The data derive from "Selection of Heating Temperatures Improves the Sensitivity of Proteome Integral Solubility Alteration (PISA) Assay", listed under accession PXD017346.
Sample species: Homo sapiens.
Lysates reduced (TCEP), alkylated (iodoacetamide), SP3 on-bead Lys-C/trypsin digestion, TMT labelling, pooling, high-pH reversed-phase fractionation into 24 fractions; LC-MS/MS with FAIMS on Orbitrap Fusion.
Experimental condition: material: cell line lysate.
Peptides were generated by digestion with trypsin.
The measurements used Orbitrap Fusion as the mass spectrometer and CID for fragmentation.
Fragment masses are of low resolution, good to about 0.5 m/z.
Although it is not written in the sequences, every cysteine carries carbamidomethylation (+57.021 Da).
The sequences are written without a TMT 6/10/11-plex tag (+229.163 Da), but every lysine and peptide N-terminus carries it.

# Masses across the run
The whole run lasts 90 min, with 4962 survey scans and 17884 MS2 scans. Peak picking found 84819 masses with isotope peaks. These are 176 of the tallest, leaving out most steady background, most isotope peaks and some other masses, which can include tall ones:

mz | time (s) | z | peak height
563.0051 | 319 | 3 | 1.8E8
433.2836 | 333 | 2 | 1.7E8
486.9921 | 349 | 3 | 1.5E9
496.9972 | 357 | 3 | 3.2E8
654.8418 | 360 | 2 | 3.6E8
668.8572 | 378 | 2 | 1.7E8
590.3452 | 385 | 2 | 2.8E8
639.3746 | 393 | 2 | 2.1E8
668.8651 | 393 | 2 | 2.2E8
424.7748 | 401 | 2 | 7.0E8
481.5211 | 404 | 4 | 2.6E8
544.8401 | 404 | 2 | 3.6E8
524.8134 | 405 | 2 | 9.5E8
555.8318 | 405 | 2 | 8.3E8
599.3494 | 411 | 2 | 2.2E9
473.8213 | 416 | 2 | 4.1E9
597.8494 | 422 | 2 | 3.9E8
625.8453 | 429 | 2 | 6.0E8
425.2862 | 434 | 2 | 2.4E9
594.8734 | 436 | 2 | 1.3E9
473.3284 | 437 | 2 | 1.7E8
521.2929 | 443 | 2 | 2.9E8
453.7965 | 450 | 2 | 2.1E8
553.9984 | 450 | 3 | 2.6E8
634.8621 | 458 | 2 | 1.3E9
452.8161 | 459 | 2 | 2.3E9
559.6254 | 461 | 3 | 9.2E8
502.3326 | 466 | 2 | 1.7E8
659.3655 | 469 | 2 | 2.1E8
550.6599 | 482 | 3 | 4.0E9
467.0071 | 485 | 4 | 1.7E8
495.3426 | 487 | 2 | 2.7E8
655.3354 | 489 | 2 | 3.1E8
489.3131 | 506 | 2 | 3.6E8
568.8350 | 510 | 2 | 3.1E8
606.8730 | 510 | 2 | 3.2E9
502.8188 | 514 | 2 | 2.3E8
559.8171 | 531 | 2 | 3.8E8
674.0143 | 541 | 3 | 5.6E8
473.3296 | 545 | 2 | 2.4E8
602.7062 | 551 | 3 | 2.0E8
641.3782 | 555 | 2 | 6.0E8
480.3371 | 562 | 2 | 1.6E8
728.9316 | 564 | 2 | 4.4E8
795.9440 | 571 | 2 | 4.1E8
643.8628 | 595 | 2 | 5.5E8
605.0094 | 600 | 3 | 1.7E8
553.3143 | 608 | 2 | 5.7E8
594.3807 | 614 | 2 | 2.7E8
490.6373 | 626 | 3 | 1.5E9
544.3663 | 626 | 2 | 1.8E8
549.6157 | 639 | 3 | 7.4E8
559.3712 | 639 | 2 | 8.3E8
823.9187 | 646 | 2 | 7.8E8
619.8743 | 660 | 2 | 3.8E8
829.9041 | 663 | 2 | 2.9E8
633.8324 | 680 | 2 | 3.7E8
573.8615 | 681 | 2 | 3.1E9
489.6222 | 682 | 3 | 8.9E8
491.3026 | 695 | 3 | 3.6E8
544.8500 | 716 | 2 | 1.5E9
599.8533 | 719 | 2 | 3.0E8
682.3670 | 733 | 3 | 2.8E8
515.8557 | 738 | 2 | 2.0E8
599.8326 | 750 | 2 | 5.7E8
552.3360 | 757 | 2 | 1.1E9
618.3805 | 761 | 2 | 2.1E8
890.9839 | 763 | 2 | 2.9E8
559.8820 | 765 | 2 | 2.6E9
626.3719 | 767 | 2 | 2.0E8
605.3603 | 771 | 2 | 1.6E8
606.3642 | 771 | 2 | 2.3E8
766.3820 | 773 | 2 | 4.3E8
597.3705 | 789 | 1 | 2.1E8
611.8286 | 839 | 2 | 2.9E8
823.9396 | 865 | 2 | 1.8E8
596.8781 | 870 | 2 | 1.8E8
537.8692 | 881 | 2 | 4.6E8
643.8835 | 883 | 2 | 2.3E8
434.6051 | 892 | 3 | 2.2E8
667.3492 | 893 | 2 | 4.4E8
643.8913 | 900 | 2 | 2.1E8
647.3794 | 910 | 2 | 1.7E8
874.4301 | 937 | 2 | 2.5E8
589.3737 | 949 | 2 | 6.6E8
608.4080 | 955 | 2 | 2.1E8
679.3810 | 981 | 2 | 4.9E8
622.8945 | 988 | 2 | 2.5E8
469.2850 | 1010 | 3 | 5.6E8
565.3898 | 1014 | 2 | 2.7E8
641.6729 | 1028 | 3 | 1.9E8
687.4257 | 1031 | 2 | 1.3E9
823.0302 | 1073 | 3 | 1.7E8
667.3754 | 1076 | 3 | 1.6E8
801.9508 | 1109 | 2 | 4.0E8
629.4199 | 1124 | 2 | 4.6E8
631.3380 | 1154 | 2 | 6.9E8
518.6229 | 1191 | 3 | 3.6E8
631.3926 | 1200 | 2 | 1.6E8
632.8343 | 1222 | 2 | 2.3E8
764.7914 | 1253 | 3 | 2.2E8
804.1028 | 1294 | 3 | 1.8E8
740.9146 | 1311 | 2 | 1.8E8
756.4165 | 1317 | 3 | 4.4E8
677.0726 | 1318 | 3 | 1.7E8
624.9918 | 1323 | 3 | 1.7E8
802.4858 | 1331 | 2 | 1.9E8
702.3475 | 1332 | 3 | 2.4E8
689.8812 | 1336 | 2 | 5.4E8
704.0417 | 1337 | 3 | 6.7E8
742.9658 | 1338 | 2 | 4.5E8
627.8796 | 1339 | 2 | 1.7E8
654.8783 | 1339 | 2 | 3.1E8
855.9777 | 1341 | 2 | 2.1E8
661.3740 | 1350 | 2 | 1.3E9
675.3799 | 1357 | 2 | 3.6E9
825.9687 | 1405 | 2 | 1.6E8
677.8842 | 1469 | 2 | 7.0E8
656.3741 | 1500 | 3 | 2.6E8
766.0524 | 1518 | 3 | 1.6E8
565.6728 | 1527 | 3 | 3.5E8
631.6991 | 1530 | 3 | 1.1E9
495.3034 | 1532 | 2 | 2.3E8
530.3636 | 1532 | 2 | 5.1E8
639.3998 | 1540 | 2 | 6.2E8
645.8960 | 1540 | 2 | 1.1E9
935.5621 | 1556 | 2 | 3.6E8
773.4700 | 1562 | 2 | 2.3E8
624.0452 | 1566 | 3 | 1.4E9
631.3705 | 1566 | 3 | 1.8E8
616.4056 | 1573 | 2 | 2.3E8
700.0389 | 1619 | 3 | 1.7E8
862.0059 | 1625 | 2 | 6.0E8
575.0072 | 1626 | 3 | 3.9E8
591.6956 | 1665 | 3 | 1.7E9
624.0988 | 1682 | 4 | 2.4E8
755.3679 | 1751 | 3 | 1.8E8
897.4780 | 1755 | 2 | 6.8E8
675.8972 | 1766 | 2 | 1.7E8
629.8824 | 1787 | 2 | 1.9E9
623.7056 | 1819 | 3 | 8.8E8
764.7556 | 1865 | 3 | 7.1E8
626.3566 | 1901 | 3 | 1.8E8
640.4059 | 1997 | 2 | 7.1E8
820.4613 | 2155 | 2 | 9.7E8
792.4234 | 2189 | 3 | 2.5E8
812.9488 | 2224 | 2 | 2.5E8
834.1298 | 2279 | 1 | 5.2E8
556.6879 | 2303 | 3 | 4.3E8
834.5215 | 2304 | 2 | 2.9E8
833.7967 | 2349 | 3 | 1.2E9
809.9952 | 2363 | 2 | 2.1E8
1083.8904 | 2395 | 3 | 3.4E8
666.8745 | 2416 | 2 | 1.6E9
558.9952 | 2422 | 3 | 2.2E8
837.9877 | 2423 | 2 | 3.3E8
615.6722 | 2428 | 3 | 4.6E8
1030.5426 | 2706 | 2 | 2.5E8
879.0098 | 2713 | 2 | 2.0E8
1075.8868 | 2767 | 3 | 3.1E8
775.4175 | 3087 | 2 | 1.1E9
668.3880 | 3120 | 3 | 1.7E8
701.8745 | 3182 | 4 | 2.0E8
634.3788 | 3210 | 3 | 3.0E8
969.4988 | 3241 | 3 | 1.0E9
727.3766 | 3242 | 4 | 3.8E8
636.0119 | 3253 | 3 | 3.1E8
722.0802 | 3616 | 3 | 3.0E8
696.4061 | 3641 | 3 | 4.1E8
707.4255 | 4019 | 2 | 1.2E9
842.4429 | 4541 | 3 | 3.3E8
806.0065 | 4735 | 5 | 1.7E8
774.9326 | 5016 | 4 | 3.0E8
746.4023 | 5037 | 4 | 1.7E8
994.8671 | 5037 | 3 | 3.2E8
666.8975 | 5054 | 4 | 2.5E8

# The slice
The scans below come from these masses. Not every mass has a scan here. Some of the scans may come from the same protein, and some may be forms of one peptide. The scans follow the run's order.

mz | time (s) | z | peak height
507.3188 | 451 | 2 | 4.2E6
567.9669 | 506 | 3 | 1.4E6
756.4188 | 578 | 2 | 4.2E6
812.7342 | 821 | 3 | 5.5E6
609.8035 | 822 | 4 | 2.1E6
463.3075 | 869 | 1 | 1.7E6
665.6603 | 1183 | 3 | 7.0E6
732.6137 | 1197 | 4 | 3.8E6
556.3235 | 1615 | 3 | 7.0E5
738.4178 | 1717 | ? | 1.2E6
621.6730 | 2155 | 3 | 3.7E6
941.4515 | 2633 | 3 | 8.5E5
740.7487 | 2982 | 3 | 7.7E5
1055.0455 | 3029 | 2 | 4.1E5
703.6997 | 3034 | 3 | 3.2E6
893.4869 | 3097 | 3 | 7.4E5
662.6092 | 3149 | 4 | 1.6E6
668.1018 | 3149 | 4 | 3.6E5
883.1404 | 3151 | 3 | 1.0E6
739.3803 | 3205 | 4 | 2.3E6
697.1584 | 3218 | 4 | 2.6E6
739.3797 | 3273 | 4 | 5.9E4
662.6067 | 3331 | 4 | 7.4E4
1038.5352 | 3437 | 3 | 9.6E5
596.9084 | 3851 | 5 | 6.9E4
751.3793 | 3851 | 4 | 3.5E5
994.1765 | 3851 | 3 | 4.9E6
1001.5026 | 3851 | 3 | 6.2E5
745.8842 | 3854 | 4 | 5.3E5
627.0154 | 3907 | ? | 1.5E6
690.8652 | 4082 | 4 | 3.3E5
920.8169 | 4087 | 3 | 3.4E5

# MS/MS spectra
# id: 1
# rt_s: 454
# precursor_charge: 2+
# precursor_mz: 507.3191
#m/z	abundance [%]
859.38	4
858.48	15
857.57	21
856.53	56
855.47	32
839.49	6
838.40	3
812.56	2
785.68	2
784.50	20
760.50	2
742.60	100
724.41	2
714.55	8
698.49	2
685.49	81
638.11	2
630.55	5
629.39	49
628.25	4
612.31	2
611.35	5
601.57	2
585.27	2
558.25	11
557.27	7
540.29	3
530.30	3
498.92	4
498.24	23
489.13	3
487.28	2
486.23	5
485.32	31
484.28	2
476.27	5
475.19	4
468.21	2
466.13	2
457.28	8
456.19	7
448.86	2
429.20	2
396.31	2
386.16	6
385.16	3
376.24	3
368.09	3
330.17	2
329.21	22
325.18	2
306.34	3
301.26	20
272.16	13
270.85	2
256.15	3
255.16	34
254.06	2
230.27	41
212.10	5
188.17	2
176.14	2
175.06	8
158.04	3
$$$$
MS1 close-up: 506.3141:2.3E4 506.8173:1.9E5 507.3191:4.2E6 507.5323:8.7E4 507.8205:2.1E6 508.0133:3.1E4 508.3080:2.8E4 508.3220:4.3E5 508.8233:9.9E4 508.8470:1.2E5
Peptide: VGATALPR
Reliability: near certain, 99%
Also possible: none in contention
Source protein: T-complex protein 1 subunit theta (CCT8, P50990)
Matched peaks:
* 175.06 = y1
* 272.16 = y2
* 385.16 = y3
* 456.19 = y4
* 557.27 = y5
* 685.49 = y7
* 329.21 = b1
* 386.16 = b2
* 457.28 = b3
* 558.25 = b4
* 629.39 = b5
* 742.60 = b6
* 839.49 = b7
* 158.04 = y1-NH3
* 254.06 = y2-H2O
* 255.16 = y2-NH3
* 724.41 = b6-H2O
* 301.26 = a1
* 429.20 = a3
* 530.30 = a4
* 498.24 = precursor-H2O(2+)
* 630.55 = b5 iso1

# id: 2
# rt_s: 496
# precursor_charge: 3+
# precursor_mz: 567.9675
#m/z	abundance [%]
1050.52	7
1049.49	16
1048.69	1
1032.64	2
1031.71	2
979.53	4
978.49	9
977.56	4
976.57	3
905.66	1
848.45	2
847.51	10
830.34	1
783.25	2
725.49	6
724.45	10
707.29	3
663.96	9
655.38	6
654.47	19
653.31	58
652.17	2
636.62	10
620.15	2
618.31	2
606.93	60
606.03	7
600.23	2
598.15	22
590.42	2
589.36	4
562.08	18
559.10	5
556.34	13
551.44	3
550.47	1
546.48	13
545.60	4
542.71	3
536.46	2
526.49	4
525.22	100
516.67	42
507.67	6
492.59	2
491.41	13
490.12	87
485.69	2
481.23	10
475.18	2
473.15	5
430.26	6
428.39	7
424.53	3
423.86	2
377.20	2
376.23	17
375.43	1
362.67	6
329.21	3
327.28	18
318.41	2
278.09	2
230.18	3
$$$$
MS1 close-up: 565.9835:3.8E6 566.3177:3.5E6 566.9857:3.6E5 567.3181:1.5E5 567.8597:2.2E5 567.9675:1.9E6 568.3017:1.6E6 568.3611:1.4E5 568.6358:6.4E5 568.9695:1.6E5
Peptide: VTSTNN(deam)MAYNK
Reliability: likely, 75%
Also possible: VTSTN(deam)NMAYNK [long shot, 20%]
Source protein: PDZ and LIM domain protein 5 (PDLIM5, Q96HC4)
Matched peaks under the best match:
* 376.23 = y1
* 653.31 = y3
* 327.28 = y3(2+)
* 724.45 = y4
* 362.67 = y4(2+)
* 428.39 = y5(2+)
* 542.71 = y7(2+)
* 636.62 = y9(2+)
* 329.21 = b1
* 430.26 = b2
* 618.31 = b4
* 847.51 = b6
* 978.49 = b7
* 1049.49 = b8
* 525.22 = b8(2+)
* 606.93 = b9(2+)
* 663.96 = b10(2+)
* 481.23 = b7-H2O(2+) or b7-NH3(2+)
* 490.12 = b7(2+) or y2
* 562.08 = precursor-H2O(3+)
* 377.20 = y1 iso1
* 654.47 = y3 iso1
* 848.45 = b6 iso1
* 979.53 = b7 iso1
* 1050.52 = b8 iso1

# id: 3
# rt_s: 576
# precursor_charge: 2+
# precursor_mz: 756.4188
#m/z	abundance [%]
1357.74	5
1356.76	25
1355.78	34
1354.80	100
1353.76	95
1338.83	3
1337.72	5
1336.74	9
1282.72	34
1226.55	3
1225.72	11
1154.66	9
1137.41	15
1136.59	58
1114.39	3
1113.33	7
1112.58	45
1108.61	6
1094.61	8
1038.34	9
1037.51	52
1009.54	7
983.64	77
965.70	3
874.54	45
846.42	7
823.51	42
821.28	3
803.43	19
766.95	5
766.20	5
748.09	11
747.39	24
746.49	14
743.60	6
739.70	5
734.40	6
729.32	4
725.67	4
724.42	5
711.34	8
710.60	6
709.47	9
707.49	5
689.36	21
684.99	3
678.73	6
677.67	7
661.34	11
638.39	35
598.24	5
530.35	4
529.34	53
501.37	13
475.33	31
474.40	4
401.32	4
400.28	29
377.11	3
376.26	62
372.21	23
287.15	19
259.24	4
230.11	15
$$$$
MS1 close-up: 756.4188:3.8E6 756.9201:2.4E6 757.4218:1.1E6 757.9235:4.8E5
Peptide: GIECGGAYVK
Reliability: near certain, 99%
Also possible: none in contention
Source protein: Calnexin (CANX, P27824)
Matched peaks:
* 376.26 = y1
* 475.33 = y2
* 638.39 = y3
* 709.47 = y4
* 823.51 = y6
* 983.64 = y7
* 1112.58 = y8
* 1225.72 = y9
* 287.15 = b1
* 400.28 = b2
* 529.34 = b3
* 689.36 = b4
* 746.49 = b5
* 803.43 = b6
* 874.54 = b7
* 1037.51 = b8
* 1136.59 = b9
* 1094.61 = y8-H2O
* 729.32 = b5-NH3
* 259.24 = a1
* 372.21 = a2
* 501.37 = a3
* 661.34 = a4
* 846.42 = a7
* 1009.54 = a8
* 1108.61 = a9
* 747.39 = precursor-H2O(2+)
* 377.11 = y1 iso1
* 401.32 = b2 iso1
* 530.35 = b3 iso1
* 1038.34 = b8 iso1
* 1137.41 = b9 iso1
* 1226.55 = y9 iso1

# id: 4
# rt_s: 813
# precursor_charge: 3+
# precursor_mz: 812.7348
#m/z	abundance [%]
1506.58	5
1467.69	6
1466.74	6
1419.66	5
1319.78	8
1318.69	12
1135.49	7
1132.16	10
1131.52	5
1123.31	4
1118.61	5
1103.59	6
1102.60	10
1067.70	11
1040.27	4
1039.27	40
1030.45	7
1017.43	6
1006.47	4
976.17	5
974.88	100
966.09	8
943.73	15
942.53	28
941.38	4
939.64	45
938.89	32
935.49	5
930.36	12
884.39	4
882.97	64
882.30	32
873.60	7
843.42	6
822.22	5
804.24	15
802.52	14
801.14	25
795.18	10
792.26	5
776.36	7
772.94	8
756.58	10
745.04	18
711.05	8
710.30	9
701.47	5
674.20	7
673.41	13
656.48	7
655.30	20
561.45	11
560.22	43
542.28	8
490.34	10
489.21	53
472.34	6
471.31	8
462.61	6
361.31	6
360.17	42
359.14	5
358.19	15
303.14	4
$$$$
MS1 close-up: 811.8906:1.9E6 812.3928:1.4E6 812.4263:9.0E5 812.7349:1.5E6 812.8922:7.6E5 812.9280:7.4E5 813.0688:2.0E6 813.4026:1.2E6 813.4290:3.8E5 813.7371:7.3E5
Peptide: QPTVTSVCSETSQELAEGQR
Reliability: near certain, 99%
Also possible: none in contention
Source protein: PDZ and LIM domain protein 5 (PDLIM5, Q96HC4)
Matched peaks:
* 303.14 = y2
* 360.17 = y3
* 489.21 = y4
* 560.22 = y5
* 673.41 = y6
* 802.52 = y7
* 930.36 = y8
* 1017.43 = y9
* 1118.61 = y10
* 358.19 = b1
* 756.58 = b5
* 843.42 = b6
* 942.53 = b7
* 1102.60 = b8
* 1318.69 = b10
* 1419.66 = b11
* 710.30 = b11(2+)
* 1506.58 = b12
* 882.30 = b14(2+)
* 938.89 = b15(2+)
* 974.88 = b16(2+)
* 1039.27 = b17(2+)
* 1067.70 = b18(2+)
* 1131.52 = b19(2+)
* 471.31 = y4-H2O
* 542.28 = y5-H2O
* 701.47 = b11-H2O(2+)
* 745.04 = b12-H2O(2+)
* 873.60 = b14-H2O(2+)
* 655.30 = b4 or y6-H2O
* 359.14 = b1 iso1
* 361.31 = y3 iso1
* 490.34 = y4 iso1
* 1103.59 = b8 iso1
* 1319.78 = b10 iso1

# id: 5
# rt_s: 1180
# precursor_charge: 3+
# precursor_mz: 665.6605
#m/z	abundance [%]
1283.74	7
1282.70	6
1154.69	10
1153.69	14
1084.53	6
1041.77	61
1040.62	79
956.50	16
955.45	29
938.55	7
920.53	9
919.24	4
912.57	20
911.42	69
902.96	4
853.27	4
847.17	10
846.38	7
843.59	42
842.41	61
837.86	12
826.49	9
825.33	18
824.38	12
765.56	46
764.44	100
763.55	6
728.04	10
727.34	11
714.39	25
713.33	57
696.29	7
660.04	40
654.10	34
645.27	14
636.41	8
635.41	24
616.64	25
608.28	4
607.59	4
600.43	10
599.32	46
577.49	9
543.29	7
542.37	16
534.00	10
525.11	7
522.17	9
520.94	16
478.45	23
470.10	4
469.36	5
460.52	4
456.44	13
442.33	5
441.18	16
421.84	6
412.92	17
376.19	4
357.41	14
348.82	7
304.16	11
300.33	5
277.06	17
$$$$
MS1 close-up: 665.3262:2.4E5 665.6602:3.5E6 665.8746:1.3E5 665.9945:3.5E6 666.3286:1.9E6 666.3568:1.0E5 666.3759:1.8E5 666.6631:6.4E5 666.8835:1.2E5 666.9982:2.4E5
Peptide: EYLEFEIENGTHER
Reliability: near certain, 99%
Also possible: none in contention
Source protein: Pre-mRNA-processing factor 39 (PRPF39, Q86UA1)
Matched peaks:
* 304.16 = y2
* 441.18 = y3
* 542.37 = y4
* 599.32 = y5
* 300.33 = y5(2+)
* 713.33 = y6
* 357.41 = y6(2+)
* 842.41 = y7
* 421.84 = y7(2+)
* 955.45 = y8
* 478.45 = y8(2+)
* 1084.53 = y9
* 616.64 = y10(2+)
* 635.41 = b3
* 764.44 = b4
* 456.44 = b5(2+)
* 1040.62 = b6
* 520.94 = b6(2+)
* 1153.69 = b7
* 577.49 = b7(2+)
* 1282.70 = b8
* 727.34 = b10(2+)
* 846.38 = b12(2+)
* 696.29 = y6-NH3
* 824.38 = y7-H2O
* 825.33 = y7-NH3
* 412.92 = y7-H2O(2+)
* 938.55 = y8-NH3
* 469.36 = y8-H2O(2+)
* 534.00 = y9-H2O(2+)
* 911.42 = b5 or b13(2+)
* 660.04 = precursor-H2O(3+)
* 442.33 = y3 iso1
* 543.29 = y4 iso1
* 600.43 = y5 iso1
* 636.41 = b3 iso1
* 714.39 = y6 iso1
* 765.56 = b4 iso1
* 826.49 = y7-NH3 iso1
* 843.59 = y7 iso1
* 956.50 = y8 iso1
* 1041.77 = b6 iso1
* 1154.69 = b7 iso1

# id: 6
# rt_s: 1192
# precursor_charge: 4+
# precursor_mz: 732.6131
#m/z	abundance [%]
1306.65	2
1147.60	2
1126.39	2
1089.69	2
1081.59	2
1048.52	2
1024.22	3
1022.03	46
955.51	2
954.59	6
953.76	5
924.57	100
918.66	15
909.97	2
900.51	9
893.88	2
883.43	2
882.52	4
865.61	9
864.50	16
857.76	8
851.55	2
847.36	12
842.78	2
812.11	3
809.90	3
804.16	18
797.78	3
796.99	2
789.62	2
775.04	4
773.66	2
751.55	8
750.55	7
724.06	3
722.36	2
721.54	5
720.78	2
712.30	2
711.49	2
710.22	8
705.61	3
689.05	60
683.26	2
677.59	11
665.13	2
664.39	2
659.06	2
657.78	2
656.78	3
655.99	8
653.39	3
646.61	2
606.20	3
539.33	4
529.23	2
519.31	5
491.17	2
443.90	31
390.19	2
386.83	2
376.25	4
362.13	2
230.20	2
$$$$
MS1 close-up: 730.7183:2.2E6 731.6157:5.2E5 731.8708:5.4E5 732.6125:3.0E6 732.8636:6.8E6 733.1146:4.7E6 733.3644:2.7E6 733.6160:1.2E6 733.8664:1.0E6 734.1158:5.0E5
Peptide: CESAPGCGVWQRPVIDNPNYK with a sodium ion in place of a proton (+21.982 Da); the site is not settled
Reliability: very likely, 90%
Also possible: none in contention
Source protein: Calnexin (CANX, P27824)
Matched peaks:
* 376.25 = y1
* 539.33 = y2
* 653.39 = y3
* 750.55 = y4
* 864.50 = y5
* 655.99 = y9(2+)
* 804.16 = y19(3+)
* 390.19 = b1
* 519.31 = b2
* 606.20 = b3
* 677.59 = b4
* 1048.52 = b8
* 491.17 = a2
* 865.61 = y5 iso1

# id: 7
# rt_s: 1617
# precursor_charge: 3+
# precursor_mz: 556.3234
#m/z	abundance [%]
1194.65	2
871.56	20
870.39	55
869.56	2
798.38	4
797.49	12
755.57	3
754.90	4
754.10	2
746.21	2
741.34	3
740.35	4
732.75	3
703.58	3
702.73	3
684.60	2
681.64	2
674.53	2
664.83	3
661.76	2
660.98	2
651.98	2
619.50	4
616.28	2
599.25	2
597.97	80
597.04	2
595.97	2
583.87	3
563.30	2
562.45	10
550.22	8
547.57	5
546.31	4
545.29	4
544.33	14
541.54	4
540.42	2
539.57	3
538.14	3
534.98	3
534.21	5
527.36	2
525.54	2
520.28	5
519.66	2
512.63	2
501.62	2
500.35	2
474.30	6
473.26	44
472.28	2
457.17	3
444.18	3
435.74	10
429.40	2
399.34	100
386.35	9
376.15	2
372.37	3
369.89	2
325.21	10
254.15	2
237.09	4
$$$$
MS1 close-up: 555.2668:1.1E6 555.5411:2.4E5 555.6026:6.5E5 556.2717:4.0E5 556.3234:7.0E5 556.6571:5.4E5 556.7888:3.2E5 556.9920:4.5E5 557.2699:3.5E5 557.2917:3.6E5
Peptide: EEWPVPGVAPK
Reliability: near certain, 99%
Also possible: none in contention
Source protein: Phostensin (PPP1R18, Q6NYC8)
Matched peaks:
* 376.15 = y1
* 473.26 = y2
* 237.09 = y2(2+)
* 544.33 = y3
* 797.49 = y6
* 399.34 = y6(2+)
* 386.35 = b4(2+)
* 870.39 = b5
* 435.74 = b5(2+)
* 562.45 = b8(2+)
* 1194.65 = b9
* 597.97 = b9(2+)
* 550.22 = precursor-H2O(3+)
* 474.30 = y2 iso1
* 545.29 = y3 iso1
* 798.38 = y6 iso1
* 871.56 = b5 iso1

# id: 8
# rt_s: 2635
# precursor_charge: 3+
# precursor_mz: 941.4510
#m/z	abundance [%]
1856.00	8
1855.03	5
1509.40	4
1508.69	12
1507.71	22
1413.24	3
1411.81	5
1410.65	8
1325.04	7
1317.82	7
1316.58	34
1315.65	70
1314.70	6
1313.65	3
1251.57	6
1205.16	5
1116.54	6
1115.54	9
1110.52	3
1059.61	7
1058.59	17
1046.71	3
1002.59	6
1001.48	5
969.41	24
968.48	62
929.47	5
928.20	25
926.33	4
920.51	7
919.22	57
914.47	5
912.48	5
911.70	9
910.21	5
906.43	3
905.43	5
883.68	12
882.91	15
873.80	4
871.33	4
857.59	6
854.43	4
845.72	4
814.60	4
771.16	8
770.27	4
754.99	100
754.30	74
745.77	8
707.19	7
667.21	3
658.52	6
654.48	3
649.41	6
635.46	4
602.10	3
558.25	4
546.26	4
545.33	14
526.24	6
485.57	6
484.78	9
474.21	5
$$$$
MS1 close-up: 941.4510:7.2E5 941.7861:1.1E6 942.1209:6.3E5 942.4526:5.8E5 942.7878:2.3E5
Peptide: LMAPQSSGGPCPPPTFPGCQGFFR
Reliability: near certain, 99%
Also possible: none in contention
Source protein: Codanin-1 (CDAN1, Q8IWY9)
Matched peaks:
* 526.24 = y4
* 654.48 = y5
* 871.33 = y7
* 968.48 = y8
* 484.78 = y8(2+)
* 1115.54 = y9
* 558.25 = y9(2+)
* 1313.65 = y11
* 1410.65 = y12
* 1507.71 = y13
* 754.30 = y13(2+)
* 882.91 = y15(2+)
* 911.70 = y16(2+)
* 474.21 = b2
* 545.33 = b3
* 857.59 = b6
* 1001.48 = b8
* 1058.59 = b9
* 1315.65 = b11
* 1855.03 = b16
* 928.20 = b16(2+)
* 919.22 = b16-H2O(2+)
* 546.26 = b3 iso1
* 969.41 = y8 iso1
* 1059.61 = b9 iso1
* 1116.54 = y9 iso1
* 1316.58 = b11 iso1
* 1411.81 = y12 iso1
* 1508.69 = y13 iso1

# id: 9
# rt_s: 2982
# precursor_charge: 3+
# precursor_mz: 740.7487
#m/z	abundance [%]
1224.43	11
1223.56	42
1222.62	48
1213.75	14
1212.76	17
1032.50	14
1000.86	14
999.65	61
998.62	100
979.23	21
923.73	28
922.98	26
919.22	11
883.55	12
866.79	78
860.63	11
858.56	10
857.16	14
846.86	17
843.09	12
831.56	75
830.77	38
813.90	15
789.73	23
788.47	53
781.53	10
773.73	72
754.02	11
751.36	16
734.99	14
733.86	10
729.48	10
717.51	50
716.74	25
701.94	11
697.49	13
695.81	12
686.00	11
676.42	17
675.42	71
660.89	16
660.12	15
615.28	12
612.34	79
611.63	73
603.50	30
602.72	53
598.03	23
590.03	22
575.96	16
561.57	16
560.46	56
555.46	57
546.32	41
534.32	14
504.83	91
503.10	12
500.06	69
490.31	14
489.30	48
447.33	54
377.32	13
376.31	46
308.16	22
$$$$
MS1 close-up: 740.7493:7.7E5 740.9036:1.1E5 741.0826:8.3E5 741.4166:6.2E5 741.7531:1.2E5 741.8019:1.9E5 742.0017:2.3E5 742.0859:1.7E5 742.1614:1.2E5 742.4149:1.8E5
Peptide: RNDYDDTIPILDALK
Reliability: near certain, 99%
Also possible: none in contention
Source protein: Isoform 2 of Mucosa-associated lymphoid tissue lymphoma translocation protein 1 (MALT1, Q9UDY8-2) (or a close relative)
Matched peaks:
* 376.31 = y1
* 489.30 = y2
* 560.46 = y3
* 675.42 = y4
* 788.47 = y5
* 998.62 = y7
* 500.06 = y7(2+)
* 1212.76 = y9
* 615.28 = b3
* 308.16 = b3(2+)
* 447.33 = b5(2+)
* 504.83 = b6(2+)
* 555.46 = b7(2+)
* 1222.62 = b8
* 611.63 = b8(2+)
* 716.74 = b10(2+)
* 773.73 = b11(2+)
* 830.77 = b12(2+)
* 866.79 = b13(2+)
* 922.98 = b14(2+)
* 883.55 = y6-H2O
* 598.03 = y9-H2O(2+)
* 546.32 = b7-H2O(2+)
* 734.99 = precursor-H2O(3+)
* 377.32 = y1 iso1
* 490.31 = y2 iso1
* 561.57 = y3 iso1
* 676.42 = y4 iso1
* 999.65 = y7 iso1
* 1213.75 = y9 iso1
* 1223.56 = b8 iso1

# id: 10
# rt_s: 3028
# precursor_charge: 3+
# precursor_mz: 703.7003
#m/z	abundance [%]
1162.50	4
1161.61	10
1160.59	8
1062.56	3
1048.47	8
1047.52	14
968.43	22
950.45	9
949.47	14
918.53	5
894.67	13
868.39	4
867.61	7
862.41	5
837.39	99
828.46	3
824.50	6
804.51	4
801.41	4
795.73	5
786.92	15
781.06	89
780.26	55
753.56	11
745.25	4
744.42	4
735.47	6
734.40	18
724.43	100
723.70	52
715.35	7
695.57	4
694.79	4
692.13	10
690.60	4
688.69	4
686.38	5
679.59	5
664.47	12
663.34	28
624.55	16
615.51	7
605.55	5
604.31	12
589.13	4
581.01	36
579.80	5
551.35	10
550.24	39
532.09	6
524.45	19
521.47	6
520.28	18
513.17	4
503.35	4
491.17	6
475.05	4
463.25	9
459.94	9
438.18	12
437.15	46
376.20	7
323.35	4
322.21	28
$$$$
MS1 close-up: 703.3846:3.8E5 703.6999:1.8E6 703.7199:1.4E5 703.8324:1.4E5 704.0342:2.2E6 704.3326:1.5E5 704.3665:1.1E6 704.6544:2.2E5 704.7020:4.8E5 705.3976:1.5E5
Peptide: VMNTNEEISQAILDFR
Reliability: near certain, 99%
Also possible: none in contention
Source protein: Pirin (PIR, O00625)
Matched peaks:
* 322.21 = y2
* 437.15 = y3
* 550.24 = y4
* 663.34 = y5
* 734.40 = y6
* 862.41 = y7
* 949.47 = y8
* 1062.56 = y9
* 918.53 = b6
* 459.94 = b6(2+)
* 1047.52 = b7
* 524.45 = b7(2+)
* 1160.59 = b8
* 581.01 = b8(2+)
* 624.55 = b9(2+)
* 723.70 = b11(2+)
* 780.26 = b12(2+)
* 837.39 = b13(2+)
* 894.67 = b14(2+)
* 968.43 = b15(2+)
* 438.18 = y3 iso1
* 551.35 = y4 iso1
* 664.47 = y5 iso1
* 735.47 = y6 iso1
* 950.45 = y8 iso1
* 1048.47 = b7 iso1

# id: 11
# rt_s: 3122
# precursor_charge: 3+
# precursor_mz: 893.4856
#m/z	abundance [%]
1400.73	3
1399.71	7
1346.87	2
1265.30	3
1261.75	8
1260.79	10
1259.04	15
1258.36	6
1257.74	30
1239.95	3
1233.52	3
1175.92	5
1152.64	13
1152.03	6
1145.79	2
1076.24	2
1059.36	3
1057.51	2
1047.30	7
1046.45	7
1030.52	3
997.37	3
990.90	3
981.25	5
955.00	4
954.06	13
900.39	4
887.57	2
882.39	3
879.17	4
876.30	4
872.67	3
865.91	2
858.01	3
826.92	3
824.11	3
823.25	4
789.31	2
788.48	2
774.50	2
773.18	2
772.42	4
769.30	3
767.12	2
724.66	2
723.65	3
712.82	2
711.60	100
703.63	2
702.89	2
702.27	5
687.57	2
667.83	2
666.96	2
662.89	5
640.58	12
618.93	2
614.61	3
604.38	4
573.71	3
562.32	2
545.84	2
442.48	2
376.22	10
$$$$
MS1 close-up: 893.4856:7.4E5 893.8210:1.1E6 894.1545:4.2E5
Peptide: VLMLTLQNDPPSLETGVQDK + a sodium ion in place of a proton (+21.982 Da) (site open)
Reliability: very likely, 90%
Also possible: none in contention
Source protein: Serine/threonine-protein kinase OSR1 (OXSR1, O95747)
Matched peaks:
* 376.22 = y1
* 876.30 = y6
* 662.89 = y10(2+)
* 711.60 = y11(2+)
* 900.39 = b6
* 1257.74 = b9
* 1030.52 = b17(2+)
* 1152.03 = b19(2+)

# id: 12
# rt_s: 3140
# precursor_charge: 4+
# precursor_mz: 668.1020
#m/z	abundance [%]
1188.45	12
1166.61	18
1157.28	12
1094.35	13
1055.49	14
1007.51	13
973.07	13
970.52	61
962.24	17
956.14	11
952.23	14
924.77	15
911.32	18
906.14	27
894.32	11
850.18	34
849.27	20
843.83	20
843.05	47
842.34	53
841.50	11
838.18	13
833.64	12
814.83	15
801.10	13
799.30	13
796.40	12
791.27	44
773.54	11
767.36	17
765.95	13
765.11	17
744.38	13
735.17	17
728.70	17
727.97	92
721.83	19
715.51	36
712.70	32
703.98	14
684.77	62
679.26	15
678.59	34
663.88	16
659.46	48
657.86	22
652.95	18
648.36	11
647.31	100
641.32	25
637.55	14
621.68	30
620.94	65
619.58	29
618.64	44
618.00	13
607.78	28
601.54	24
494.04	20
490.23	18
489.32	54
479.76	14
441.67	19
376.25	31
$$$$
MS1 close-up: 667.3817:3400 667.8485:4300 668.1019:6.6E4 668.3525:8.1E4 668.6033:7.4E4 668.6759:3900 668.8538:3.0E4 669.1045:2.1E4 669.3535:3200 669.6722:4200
Peptide: LFETEHSQLDVMEQLELK plus a sodium ion in place of a proton (+21.982 Da), site not determined
Reliability: very likely, 90%
Also possible: none in contention
Source protein: Negative elongation factor C/D (NELFCD, Q8IXH7)
Matched peaks:
* 376.25 = y1
* 489.32 = y2
* 618.64 = y3
* 620.94 = y8(2+)
* 678.59 = y9(2+)
* 735.17 = y10(2+)
* 799.30 = y11(2+)
* 842.34 = y12(2+)
* 911.32 = y13(2+)
* 684.77 = y15(3+)
* 494.04 = b6(2+)
* 657.86 = b9(2+)
* 715.51 = b10(2+)
* 765.11 = b11(2+)
* 906.14 = b13(2+)
* 663.88 = precursor-H2O(4+)
* 490.23 = y2 iso1

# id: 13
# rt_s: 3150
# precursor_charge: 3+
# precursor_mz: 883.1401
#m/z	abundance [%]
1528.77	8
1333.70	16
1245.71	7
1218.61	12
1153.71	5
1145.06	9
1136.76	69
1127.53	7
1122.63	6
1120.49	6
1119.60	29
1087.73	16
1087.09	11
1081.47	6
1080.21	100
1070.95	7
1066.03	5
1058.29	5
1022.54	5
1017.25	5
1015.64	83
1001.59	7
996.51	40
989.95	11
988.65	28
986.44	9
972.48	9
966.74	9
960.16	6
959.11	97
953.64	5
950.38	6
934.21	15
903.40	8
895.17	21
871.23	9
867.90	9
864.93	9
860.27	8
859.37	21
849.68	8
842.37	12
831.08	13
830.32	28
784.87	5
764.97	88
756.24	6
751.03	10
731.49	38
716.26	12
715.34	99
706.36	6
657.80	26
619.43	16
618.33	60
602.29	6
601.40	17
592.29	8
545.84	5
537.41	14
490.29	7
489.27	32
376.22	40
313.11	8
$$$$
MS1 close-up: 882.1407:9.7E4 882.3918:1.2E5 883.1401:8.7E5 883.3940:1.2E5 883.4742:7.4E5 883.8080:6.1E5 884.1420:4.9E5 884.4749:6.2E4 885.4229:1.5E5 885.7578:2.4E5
Compared with scan 12, this peptide measures about 21.98 Da lighter. Shared peaks include that scan's b9(2+), b10(2+), b11(2+), y1, y2 and y3. Shifted by that mass, divided by the ion's charge: that scan's b13(2+) to 895.17.
Peptide: LFETEHSQLDVMEQLELK
Reliability: near certain, 99%
Also possible: none in contention
Source protein: Negative elongation factor C/D (NELFCD, Q8IXH7)
Matched peaks:
* 376.22 = y1
* 489.27 = y2
* 618.33 = y3
* 731.49 = y4
* 859.37 = y5
* 988.65 = y6
* 1119.60 = y7
* 1218.61 = y8
* 1333.70 = y9
* 490.29 = b2
* 986.44 = b6
* 537.41 = b7(2+)
* 657.80 = b9(2+)
* 715.34 = b10(2+)
* 1528.77 = b11
* 764.97 = b11(2+)
* 830.32 = b12(2+)
* 895.17 = b13(2+)
* 959.11 = b14(2+)
* 1015.64 = b15(2+)
* 1080.21 = b16(2+)
* 1136.76 = b17(2+)
* 706.36 = b10-H2O(2+)
* 1127.53 = b17-H2O(2+)
* 619.43 = y3 iso1
* 860.27 = y5 iso1
* 1120.49 = y7 iso1

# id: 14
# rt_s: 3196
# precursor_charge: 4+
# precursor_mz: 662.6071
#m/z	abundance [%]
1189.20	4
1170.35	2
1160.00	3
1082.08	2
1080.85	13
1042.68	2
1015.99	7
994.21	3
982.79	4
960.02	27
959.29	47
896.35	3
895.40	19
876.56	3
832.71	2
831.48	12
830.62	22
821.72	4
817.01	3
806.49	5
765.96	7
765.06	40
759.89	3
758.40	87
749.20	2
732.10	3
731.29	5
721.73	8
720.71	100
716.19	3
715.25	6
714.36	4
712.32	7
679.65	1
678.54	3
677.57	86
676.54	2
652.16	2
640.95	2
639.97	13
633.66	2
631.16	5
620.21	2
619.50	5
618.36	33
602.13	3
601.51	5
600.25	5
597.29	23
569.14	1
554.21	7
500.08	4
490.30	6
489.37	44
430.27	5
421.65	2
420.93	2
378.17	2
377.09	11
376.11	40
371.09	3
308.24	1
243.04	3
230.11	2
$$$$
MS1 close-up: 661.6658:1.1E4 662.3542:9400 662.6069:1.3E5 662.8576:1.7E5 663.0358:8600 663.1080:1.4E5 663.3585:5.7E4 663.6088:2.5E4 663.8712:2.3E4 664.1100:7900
Same neutral mass as scan 13, at another charge. The peaks in common include that scan's b11(2+), b12(2+), b13(2+), b14(2+), y1, y2, y3 and y4.
Peptide: LFETEHSQLDVMEQLELK
Reliability: near certain, 99%
Also possible: none in contention
Source protein: Negative elongation factor C/D (NELFCD, Q8IXH7)
Matched peaks:
* 376.11 = y1
* 489.37 = y2
* 618.36 = y3
* 731.29 = y4
* 430.27 = y5(2+)
* 765.06 = b11(2+)
* 830.62 = b12(2+)
* 895.40 = b13(2+)
* 959.29 = b14(2+)
* 377.09 = y1 iso1

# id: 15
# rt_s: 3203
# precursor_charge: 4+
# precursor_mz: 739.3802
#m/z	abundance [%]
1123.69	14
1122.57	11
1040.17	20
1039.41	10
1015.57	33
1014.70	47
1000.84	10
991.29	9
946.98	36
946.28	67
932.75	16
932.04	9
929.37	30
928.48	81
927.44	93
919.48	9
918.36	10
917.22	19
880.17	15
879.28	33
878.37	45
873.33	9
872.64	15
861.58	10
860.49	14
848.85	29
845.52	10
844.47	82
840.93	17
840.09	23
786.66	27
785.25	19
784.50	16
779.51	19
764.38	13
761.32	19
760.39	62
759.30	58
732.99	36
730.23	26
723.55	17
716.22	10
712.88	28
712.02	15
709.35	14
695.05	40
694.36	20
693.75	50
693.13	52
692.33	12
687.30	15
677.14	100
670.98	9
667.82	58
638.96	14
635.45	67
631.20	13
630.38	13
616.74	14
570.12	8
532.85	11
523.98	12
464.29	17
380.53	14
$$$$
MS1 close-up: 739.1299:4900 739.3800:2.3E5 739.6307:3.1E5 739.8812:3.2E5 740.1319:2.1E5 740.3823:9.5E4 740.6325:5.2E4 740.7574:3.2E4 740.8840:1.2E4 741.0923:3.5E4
Peptide: WEFSVPFHQALN(deam)GFHPAPLCTIR
Reliability: very likely, 90%
Also possible: WEFSVPFHQ(deam)ALNGFHPAPLCTIR [long shot, 5%]
Source protein: Damage-control phosphatase ARMT1 (ARMT1, Q9H993)
Matched peaks under the best match:
* 759.30 = y6
* 927.44 = y8
* 464.29 = y8(2+)
* 532.85 = y9(2+)
* 784.50 = y14(2+)
* 848.85 = y15(2+)
* 917.22 = y16(2+)
* 1039.41 = y18(2+)
* 693.13 = y18(3+)
* 779.51 = b4
* 878.37 = b5
* 1122.57 = b7
* 630.38 = b8(2+)
* 786.66 = b11(2+)
* 872.64 = b13(2+)
* 946.28 = b14(2+)
* 1014.70 = b15(2+)
* 732.99 = b17(3+)
* 692.33 = b3 or y12(2+)
* 879.28 = b5 iso1

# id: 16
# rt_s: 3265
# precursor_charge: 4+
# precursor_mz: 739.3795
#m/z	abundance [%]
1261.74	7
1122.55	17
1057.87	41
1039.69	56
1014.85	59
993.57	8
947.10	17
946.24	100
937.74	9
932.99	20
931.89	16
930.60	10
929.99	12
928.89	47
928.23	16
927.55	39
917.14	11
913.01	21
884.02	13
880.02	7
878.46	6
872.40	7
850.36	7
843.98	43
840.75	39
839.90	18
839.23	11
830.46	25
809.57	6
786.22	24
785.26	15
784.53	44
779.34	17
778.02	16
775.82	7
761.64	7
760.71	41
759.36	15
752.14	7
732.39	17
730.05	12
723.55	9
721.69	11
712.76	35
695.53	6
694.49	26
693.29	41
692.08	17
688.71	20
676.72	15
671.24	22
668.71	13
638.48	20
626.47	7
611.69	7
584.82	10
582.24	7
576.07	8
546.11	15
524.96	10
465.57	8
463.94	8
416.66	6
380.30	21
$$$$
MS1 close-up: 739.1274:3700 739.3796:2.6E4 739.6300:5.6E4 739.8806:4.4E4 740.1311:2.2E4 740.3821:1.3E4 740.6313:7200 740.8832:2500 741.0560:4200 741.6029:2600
The same precursor as scan 15. Shared peaks include scan 15's b13(2+), b14(2+), b15(2+), y6, y8, y14(2+), y16(2+) and y18(3+).
Peptide: WEFSVPFHQALN(deam)GFHPAPLCTIR
Reliability: very likely, 95%
Also possible: none in contention
Source protein: Damage-control phosphatase ARMT1 (ARMT1, Q9H993)
Matched peaks:
* 759.36 = y6
* 380.30 = y6(2+)
* 830.46 = y7
* 927.55 = y8
* 784.53 = y14(2+)
* 917.14 = y16(2+)
* 611.69 = y16(3+)
* 693.29 = y18(3+)
* 779.34 = b4
* 878.46 = b5
* 1122.55 = b7
* 730.05 = b10(2+)
* 843.98 = b12(2+)
* 872.40 = b13(2+)
* 946.24 = b14(2+)
* 1014.85 = b15(2+)

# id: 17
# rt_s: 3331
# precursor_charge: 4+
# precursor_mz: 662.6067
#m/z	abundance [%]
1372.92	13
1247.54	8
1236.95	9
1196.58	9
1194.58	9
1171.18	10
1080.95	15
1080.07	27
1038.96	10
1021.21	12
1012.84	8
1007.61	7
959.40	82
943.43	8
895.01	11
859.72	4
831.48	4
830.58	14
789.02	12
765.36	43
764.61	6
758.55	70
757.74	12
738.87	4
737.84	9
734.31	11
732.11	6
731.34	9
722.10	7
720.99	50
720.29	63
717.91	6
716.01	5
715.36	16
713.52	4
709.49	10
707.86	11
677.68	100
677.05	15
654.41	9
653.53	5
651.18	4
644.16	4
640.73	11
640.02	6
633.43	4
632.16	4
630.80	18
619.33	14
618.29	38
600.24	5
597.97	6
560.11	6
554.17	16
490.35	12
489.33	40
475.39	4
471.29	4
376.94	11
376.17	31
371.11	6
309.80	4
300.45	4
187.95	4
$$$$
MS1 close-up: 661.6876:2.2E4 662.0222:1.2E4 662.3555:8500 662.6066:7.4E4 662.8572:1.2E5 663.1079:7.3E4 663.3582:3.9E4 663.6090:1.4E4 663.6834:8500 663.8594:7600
Same neutral mass as scan 13, in a different charge state, but 3 min later. Recurring here: that scan's b11(2+), b12(2+), b13(2+), b14(2+), y1, y2, y3 and y4.
Peptide: LFETEHSQLDVMEQLELK
Reliability: near certain, 99%
Also possible: none in contention
Source protein: Negative elongation factor C/D (NELFCD, Q8IXH7)
Matched peaks:
* 376.17 = y1
* 489.33 = y2
* 618.29 = y3
* 309.80 = y3(2+)
* 731.34 = y4
* 677.05 = y15(3+)
* 765.36 = b11(2+)
* 830.58 = b12(2+)
* 895.01 = b13(2+)
* 959.40 = b14(2+)
* 471.29 = y2-H2O
* 720.29 = b4 or y16(3+)

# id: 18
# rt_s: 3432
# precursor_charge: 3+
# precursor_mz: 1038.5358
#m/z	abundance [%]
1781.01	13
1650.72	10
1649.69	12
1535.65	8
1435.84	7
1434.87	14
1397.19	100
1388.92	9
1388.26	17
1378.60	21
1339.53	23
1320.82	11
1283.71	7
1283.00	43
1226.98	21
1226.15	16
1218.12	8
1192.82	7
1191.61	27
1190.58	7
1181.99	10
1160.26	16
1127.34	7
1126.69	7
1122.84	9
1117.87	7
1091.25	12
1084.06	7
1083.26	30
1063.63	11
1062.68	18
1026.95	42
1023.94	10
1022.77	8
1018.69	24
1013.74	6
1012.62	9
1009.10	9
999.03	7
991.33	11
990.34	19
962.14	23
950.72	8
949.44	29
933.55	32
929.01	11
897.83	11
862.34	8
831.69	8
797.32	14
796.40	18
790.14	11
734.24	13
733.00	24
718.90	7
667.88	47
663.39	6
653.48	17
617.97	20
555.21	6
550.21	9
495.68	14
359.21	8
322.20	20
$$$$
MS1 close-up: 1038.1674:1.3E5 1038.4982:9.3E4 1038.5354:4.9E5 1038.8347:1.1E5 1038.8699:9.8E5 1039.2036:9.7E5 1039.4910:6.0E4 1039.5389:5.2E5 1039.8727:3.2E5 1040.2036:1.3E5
Compared with scan 10, this peptide measures about 1004.51 Da heavier. Recurring here: that scan's y2, y4, y5, y7 and y8. Moved by the same mass, divided by the ion's charge: that scan's b6(2+) to 962.14 (b15(2+) here), b7(2+) to 1026.95 (b16(2+) here), b8(2+) to 1083.26 (b17(2+) here), b9(2+) to 1126.69 (b18(2+) here), b11(2+) to 1226.15 (b20(2+) here).
Peptide: EPVIQHGPFVMNTNEEISQAILDFR
Reliability: near certain, 99%
Also possible: none in contention
Source protein: Pirin (PIR, O00625)
Matched peaks:
* 322.20 = y2
* 550.21 = y4
* 663.39 = y5
* 862.34 = y7
* 949.44 = y8
* 1191.61 = y10
* 1320.82 = y11
* 1434.87 = y12
* 1535.65 = y13
* 1649.69 = y14
* 1781.01 = y15
* 1091.25 = y19(2+)
* 1378.60 = y24(2+)
* 359.21 = b1
* 555.21 = b3
* 796.40 = b5
* 933.55 = b6
* 990.34 = b7
* 495.68 = b7(2+)
* 617.97 = b9(2+)
* 733.00 = b11(2+)
* 790.14 = b12(2+)
* 897.83 = b14(2+)
* 962.14 = b15(2+)
* 1026.95 = b16(2+)
* 1083.26 = b17(2+)
* 1126.69 = b18(2+)
* 1190.58 = b19(2+)
* 1226.15 = b20(2+)
* 1283.00 = b21(2+)
* 1339.53 = b22(2+)
* 1397.19 = b23(2+)
* 831.69 = b13-H2O(2+)
* 1062.68 = y9 or y18(2+)
* 991.33 = b7 iso1
* 1435.84 = y12 iso1
* 1650.72 = y14 iso1

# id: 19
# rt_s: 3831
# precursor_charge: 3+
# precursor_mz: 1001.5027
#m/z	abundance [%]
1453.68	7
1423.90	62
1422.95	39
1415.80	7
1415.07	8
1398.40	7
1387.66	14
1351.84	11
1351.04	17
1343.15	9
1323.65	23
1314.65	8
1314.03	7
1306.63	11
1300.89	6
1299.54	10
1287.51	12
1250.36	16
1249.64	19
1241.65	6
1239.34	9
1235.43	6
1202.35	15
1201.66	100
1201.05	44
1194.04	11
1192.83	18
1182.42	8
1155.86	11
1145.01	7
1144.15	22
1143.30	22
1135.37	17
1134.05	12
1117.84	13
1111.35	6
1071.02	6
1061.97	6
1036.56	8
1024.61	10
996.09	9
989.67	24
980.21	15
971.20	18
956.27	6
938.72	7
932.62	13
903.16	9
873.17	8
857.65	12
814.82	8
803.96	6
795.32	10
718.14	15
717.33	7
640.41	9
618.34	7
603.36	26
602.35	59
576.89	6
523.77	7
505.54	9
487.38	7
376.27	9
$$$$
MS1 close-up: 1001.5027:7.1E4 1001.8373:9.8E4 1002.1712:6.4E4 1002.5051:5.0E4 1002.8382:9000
Peptide: AEGDLGPSWVCGFSNLESQVLEK with a sodium ion in place of a proton (+21.982 Da) (unlocalised)
Reliability: very likely, 90%
Also possible: none in contention
Source protein: Tubulin-specific chaperone C (TBCC, Q15814)
Matched peaks:
* 376.27 = y1
* 505.54 = y2
* 618.34 = y3
* 717.33 = y4
* 932.62 = y6
* 1201.05 = y19(2+)
* 1287.51 = y21(2+)
* 602.35 = b4
* 1241.65 = b10
* 1314.03 = b22(2+)
* 1249.64 = b21(2+) or y20-H2O(2+)
* 603.36 = b4 iso1

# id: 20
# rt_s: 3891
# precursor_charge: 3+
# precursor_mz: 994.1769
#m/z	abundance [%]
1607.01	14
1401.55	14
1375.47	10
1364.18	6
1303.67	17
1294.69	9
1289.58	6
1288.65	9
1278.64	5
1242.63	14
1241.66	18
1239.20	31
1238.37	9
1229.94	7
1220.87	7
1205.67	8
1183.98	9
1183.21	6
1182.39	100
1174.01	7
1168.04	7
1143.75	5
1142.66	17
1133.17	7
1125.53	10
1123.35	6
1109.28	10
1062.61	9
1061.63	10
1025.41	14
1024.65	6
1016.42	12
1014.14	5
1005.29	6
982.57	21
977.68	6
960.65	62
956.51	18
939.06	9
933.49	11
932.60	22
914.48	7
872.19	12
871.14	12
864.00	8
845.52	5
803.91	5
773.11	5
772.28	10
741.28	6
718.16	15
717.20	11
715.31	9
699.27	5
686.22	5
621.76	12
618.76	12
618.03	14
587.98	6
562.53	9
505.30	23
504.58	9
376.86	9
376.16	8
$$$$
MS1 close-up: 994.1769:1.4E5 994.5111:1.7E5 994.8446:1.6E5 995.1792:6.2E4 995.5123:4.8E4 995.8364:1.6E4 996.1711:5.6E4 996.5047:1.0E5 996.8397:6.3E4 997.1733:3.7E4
Against scan 19, the neutral mass is about 21.98 Da lighter. Recurring here: scan 19's b10, y1, y2 and y6.
Peptide: AEGDLGPSWVCGFSNLESQVLEK
Reliability: near certain, 99%
Also possible: none in contention
Source protein: Tubulin-specific chaperone C (TBCC, Q15814)
Matched peaks:
* 376.16 = y1
* 505.30 = y2
* 845.52 = y5
* 932.60 = y6
* 1061.63 = y7
* 587.98 = y8(2+)
* 1288.65 = y9
* 715.31 = b5
* 772.28 = b6
* 956.51 = b8
* 1142.66 = b9
* 1241.66 = b10
* 1401.55 = b11
* 960.65 = b16(2+)
* 1025.41 = b17(2+)
* 1182.39 = b20(2+)
* 914.48 = y6-H2O
* 773.11 = b6 iso1
* 933.49 = y6 iso1
* 1143.75 = b9 iso1
* 1242.63 = b10 iso1
* 1289.58 = y9 iso1

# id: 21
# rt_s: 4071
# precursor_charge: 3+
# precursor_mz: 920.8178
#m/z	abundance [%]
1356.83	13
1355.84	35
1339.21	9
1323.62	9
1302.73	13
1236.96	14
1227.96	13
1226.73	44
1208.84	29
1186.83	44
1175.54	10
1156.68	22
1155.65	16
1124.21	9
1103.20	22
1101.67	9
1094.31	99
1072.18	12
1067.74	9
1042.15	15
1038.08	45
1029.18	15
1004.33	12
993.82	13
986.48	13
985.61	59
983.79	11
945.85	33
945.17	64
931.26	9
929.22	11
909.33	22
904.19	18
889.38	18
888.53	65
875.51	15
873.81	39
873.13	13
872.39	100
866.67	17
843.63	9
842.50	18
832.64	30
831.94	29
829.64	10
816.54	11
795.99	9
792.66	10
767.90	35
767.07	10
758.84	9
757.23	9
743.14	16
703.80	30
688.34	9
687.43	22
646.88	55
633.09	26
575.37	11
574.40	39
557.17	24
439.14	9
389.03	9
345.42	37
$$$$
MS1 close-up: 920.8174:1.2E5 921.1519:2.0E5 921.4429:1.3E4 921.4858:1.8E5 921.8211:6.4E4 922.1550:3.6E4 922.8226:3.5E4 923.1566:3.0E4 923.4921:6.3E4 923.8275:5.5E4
Peptide: DPDEGVSPEHLEQLLGQLGQTLR
Reliability: near certain, 99%
Also possible: none in contention
Source protein: Codanin-1 (CDAN1, Q8IWY9)
Matched peaks:
* 574.40 = y5
* 687.43 = y6
* 872.39 = y8
* 985.61 = y9
* 1226.73 = y11
* 1355.84 = y12
* 1208.84 = y22(2+)
* 345.42 = b1
* 557.17 = b3
* 842.50 = b6
* 1155.65 = b9
* 646.88 = b10(2+)
* 703.80 = b11(2+)
* 767.90 = b12(2+)
* 831.94 = b13(2+)
* 888.53 = b14(2+)
* 945.17 = b15(2+)
* 1094.31 = b18(2+)
* 1186.83 = b20(2+)
* 758.84 = b12-H2O(2+)
* 575.37 = y5 iso1
* 688.34 = y6 iso1
* 843.63 = b6 iso1
* 986.48 = y9 iso1
* 1356.83 = y12 iso1

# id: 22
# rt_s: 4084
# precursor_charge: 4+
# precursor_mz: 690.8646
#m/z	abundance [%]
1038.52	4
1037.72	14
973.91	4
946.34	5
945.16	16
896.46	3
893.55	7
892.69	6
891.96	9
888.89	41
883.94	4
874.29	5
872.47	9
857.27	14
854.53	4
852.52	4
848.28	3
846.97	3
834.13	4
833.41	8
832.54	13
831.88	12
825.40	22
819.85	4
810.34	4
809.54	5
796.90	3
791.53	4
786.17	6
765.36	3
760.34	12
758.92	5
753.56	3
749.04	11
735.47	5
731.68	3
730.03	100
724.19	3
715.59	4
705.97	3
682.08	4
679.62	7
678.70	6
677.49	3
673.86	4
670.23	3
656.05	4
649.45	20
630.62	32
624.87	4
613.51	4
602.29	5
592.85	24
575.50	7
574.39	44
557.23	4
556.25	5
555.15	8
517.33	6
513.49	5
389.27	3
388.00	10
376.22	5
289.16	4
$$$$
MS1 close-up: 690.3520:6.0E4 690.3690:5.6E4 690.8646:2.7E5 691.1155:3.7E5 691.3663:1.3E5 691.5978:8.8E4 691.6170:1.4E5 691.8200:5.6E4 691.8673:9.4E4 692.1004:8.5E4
The same neutral mass as scan 21, in a different charge state and at about the same time. Shared peaks include scan 21's b13(2+), b14(2+), b15(2+), y5 and y8.
Peptide: DPDEGVSPEHLEQLLGQLGQTLR
Reliability: near certain, 99%
Also possible: none in contention
Source protein: Codanin-1 (CDAN1, Q8IWY9)
Matched peaks:
* 389.27 = y3
* 517.33 = y4
* 574.39 = y5
* 872.47 = y8
* 831.88 = b13(2+)
* 888.89 = b14(2+)
* 945.16 = b15(2+)
* 1037.72 = b17(2+)
* 854.53 = y8-H2O
* 575.50 = y5 iso1

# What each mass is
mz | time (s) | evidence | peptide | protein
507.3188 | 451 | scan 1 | VGATALPR | CCT8
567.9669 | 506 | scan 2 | VTSTNN(deam)MAYNK (site uncertain) | PDLIM5
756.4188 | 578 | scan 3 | GIECGGAYVK | CANX
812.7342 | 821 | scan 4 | QPTVTSVCSETSQELAEGQR | PDLIM5
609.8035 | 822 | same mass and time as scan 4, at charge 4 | QPTVTSVCSETSQELAEGQR | PDLIM5
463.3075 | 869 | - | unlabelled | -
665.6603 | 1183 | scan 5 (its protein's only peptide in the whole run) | EYLEFEIENGTHER | PRPF39 (rests on one peptide)
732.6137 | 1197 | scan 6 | CESAPGCGVWQRPVIDNPNYK and a sodium ion in place of a proton (+21.982 Da), position not fixed by the fragments | CANX
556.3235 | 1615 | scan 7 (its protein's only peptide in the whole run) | EEWPVPGVAPK | PPP1R18 (rests on one peptide)
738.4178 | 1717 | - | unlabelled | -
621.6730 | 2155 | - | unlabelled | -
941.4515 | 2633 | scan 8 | LMAPQSSGGPCPPPTFPGCQGFFR | CDAN1
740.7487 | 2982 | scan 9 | RNDYDDTIPILDALK | MALT1 (or a close relative)
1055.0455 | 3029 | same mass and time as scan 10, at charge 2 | VMNTNEEISQAILDFR | PIR
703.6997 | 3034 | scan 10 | VMNTNEEISQAILDFR | PIR
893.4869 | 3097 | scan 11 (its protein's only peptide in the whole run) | VLMLTLQNDPPSLETGVQDK and a sodium ion in place of a proton (+21.982 Da), position not fixed by the fragments | OXSR1 (rests on one peptide)
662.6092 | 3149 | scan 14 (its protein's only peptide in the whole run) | LFETEHSQLDVMEQLELK | NELFCD (rests on one peptide)
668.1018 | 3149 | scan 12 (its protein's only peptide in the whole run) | LFETEHSQLDVMEQLELK and a sodium ion in place of a proton (+21.982 Da), position not fixed by the fragments | NELFCD (rests on one peptide)
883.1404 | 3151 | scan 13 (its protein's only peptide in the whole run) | LFETEHSQLDVMEQLELK | NELFCD (rests on one peptide)
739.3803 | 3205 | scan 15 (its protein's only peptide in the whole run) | WEFSVPFHQALN(deam)GFHPAPLCTIR (site uncertain) | ARMT1 (rests on one peptide)
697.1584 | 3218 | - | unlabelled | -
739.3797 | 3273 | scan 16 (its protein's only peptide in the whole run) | WEFSVPFHQALN(deam)GFHPAPLCTIR | ARMT1 (rests on one peptide)
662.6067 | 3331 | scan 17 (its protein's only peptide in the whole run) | LFETEHSQLDVMEQLELK | NELFCD (rests on one peptide)
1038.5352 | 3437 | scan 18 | EPVIQHGPFVMNTNEEISQAILDFR | PIR
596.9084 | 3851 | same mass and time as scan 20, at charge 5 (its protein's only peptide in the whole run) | AEGDLGPSWVCGFSNLESQVLEK | TBCC (rests on one peptide)
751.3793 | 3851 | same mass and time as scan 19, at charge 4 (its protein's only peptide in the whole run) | AEGDLGPSWVCGFSNLESQVLEK with a sodium ion in place of a proton (+21.982 Da); the site is not settled | TBCC (rests on one peptide)
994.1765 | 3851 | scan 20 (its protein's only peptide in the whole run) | AEGDLGPSWVCGFSNLESQVLEK | TBCC (rests on one peptide)
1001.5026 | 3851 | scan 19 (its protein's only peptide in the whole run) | AEGDLGPSWVCGFSNLESQVLEK + a sodium ion in place of a proton (+21.982 Da) (site open) | TBCC (rests on one peptide)
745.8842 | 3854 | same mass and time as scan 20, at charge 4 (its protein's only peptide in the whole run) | AEGDLGPSWVCGFSNLESQVLEK | TBCC (rests on one peptide)
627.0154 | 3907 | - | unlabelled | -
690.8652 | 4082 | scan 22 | DPDEGVSPEHLEQLLGQLGQTLR | CDAN1
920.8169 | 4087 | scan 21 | DPDEGVSPEHLEQLLGQLGQTLR | CDAN1

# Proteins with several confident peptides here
- Scans 2 and 4: 2 peptides of PDZ and LIM domain protein 5 (PDLIM5, Q96HC4). These scans cover residues 117-127 and 206-225 of its 596 residues.
- Scans 3 and 6: 2 peptides of Calnexin (CANX, P27824). These scans cover residues 157-166 and 360-380 of its 592 residues.
- Scans 8, 21 and 22: 2 peptides of Codanin-1 (CDAN1, Q8IWY9). These scans cover residues 549-572 and 1043-1065 of its 1227 residues.
- Scans 10 and 18: 2 peptides of Pirin (PIR, O00625). These scans cover residues 248-272 of its 290 residues.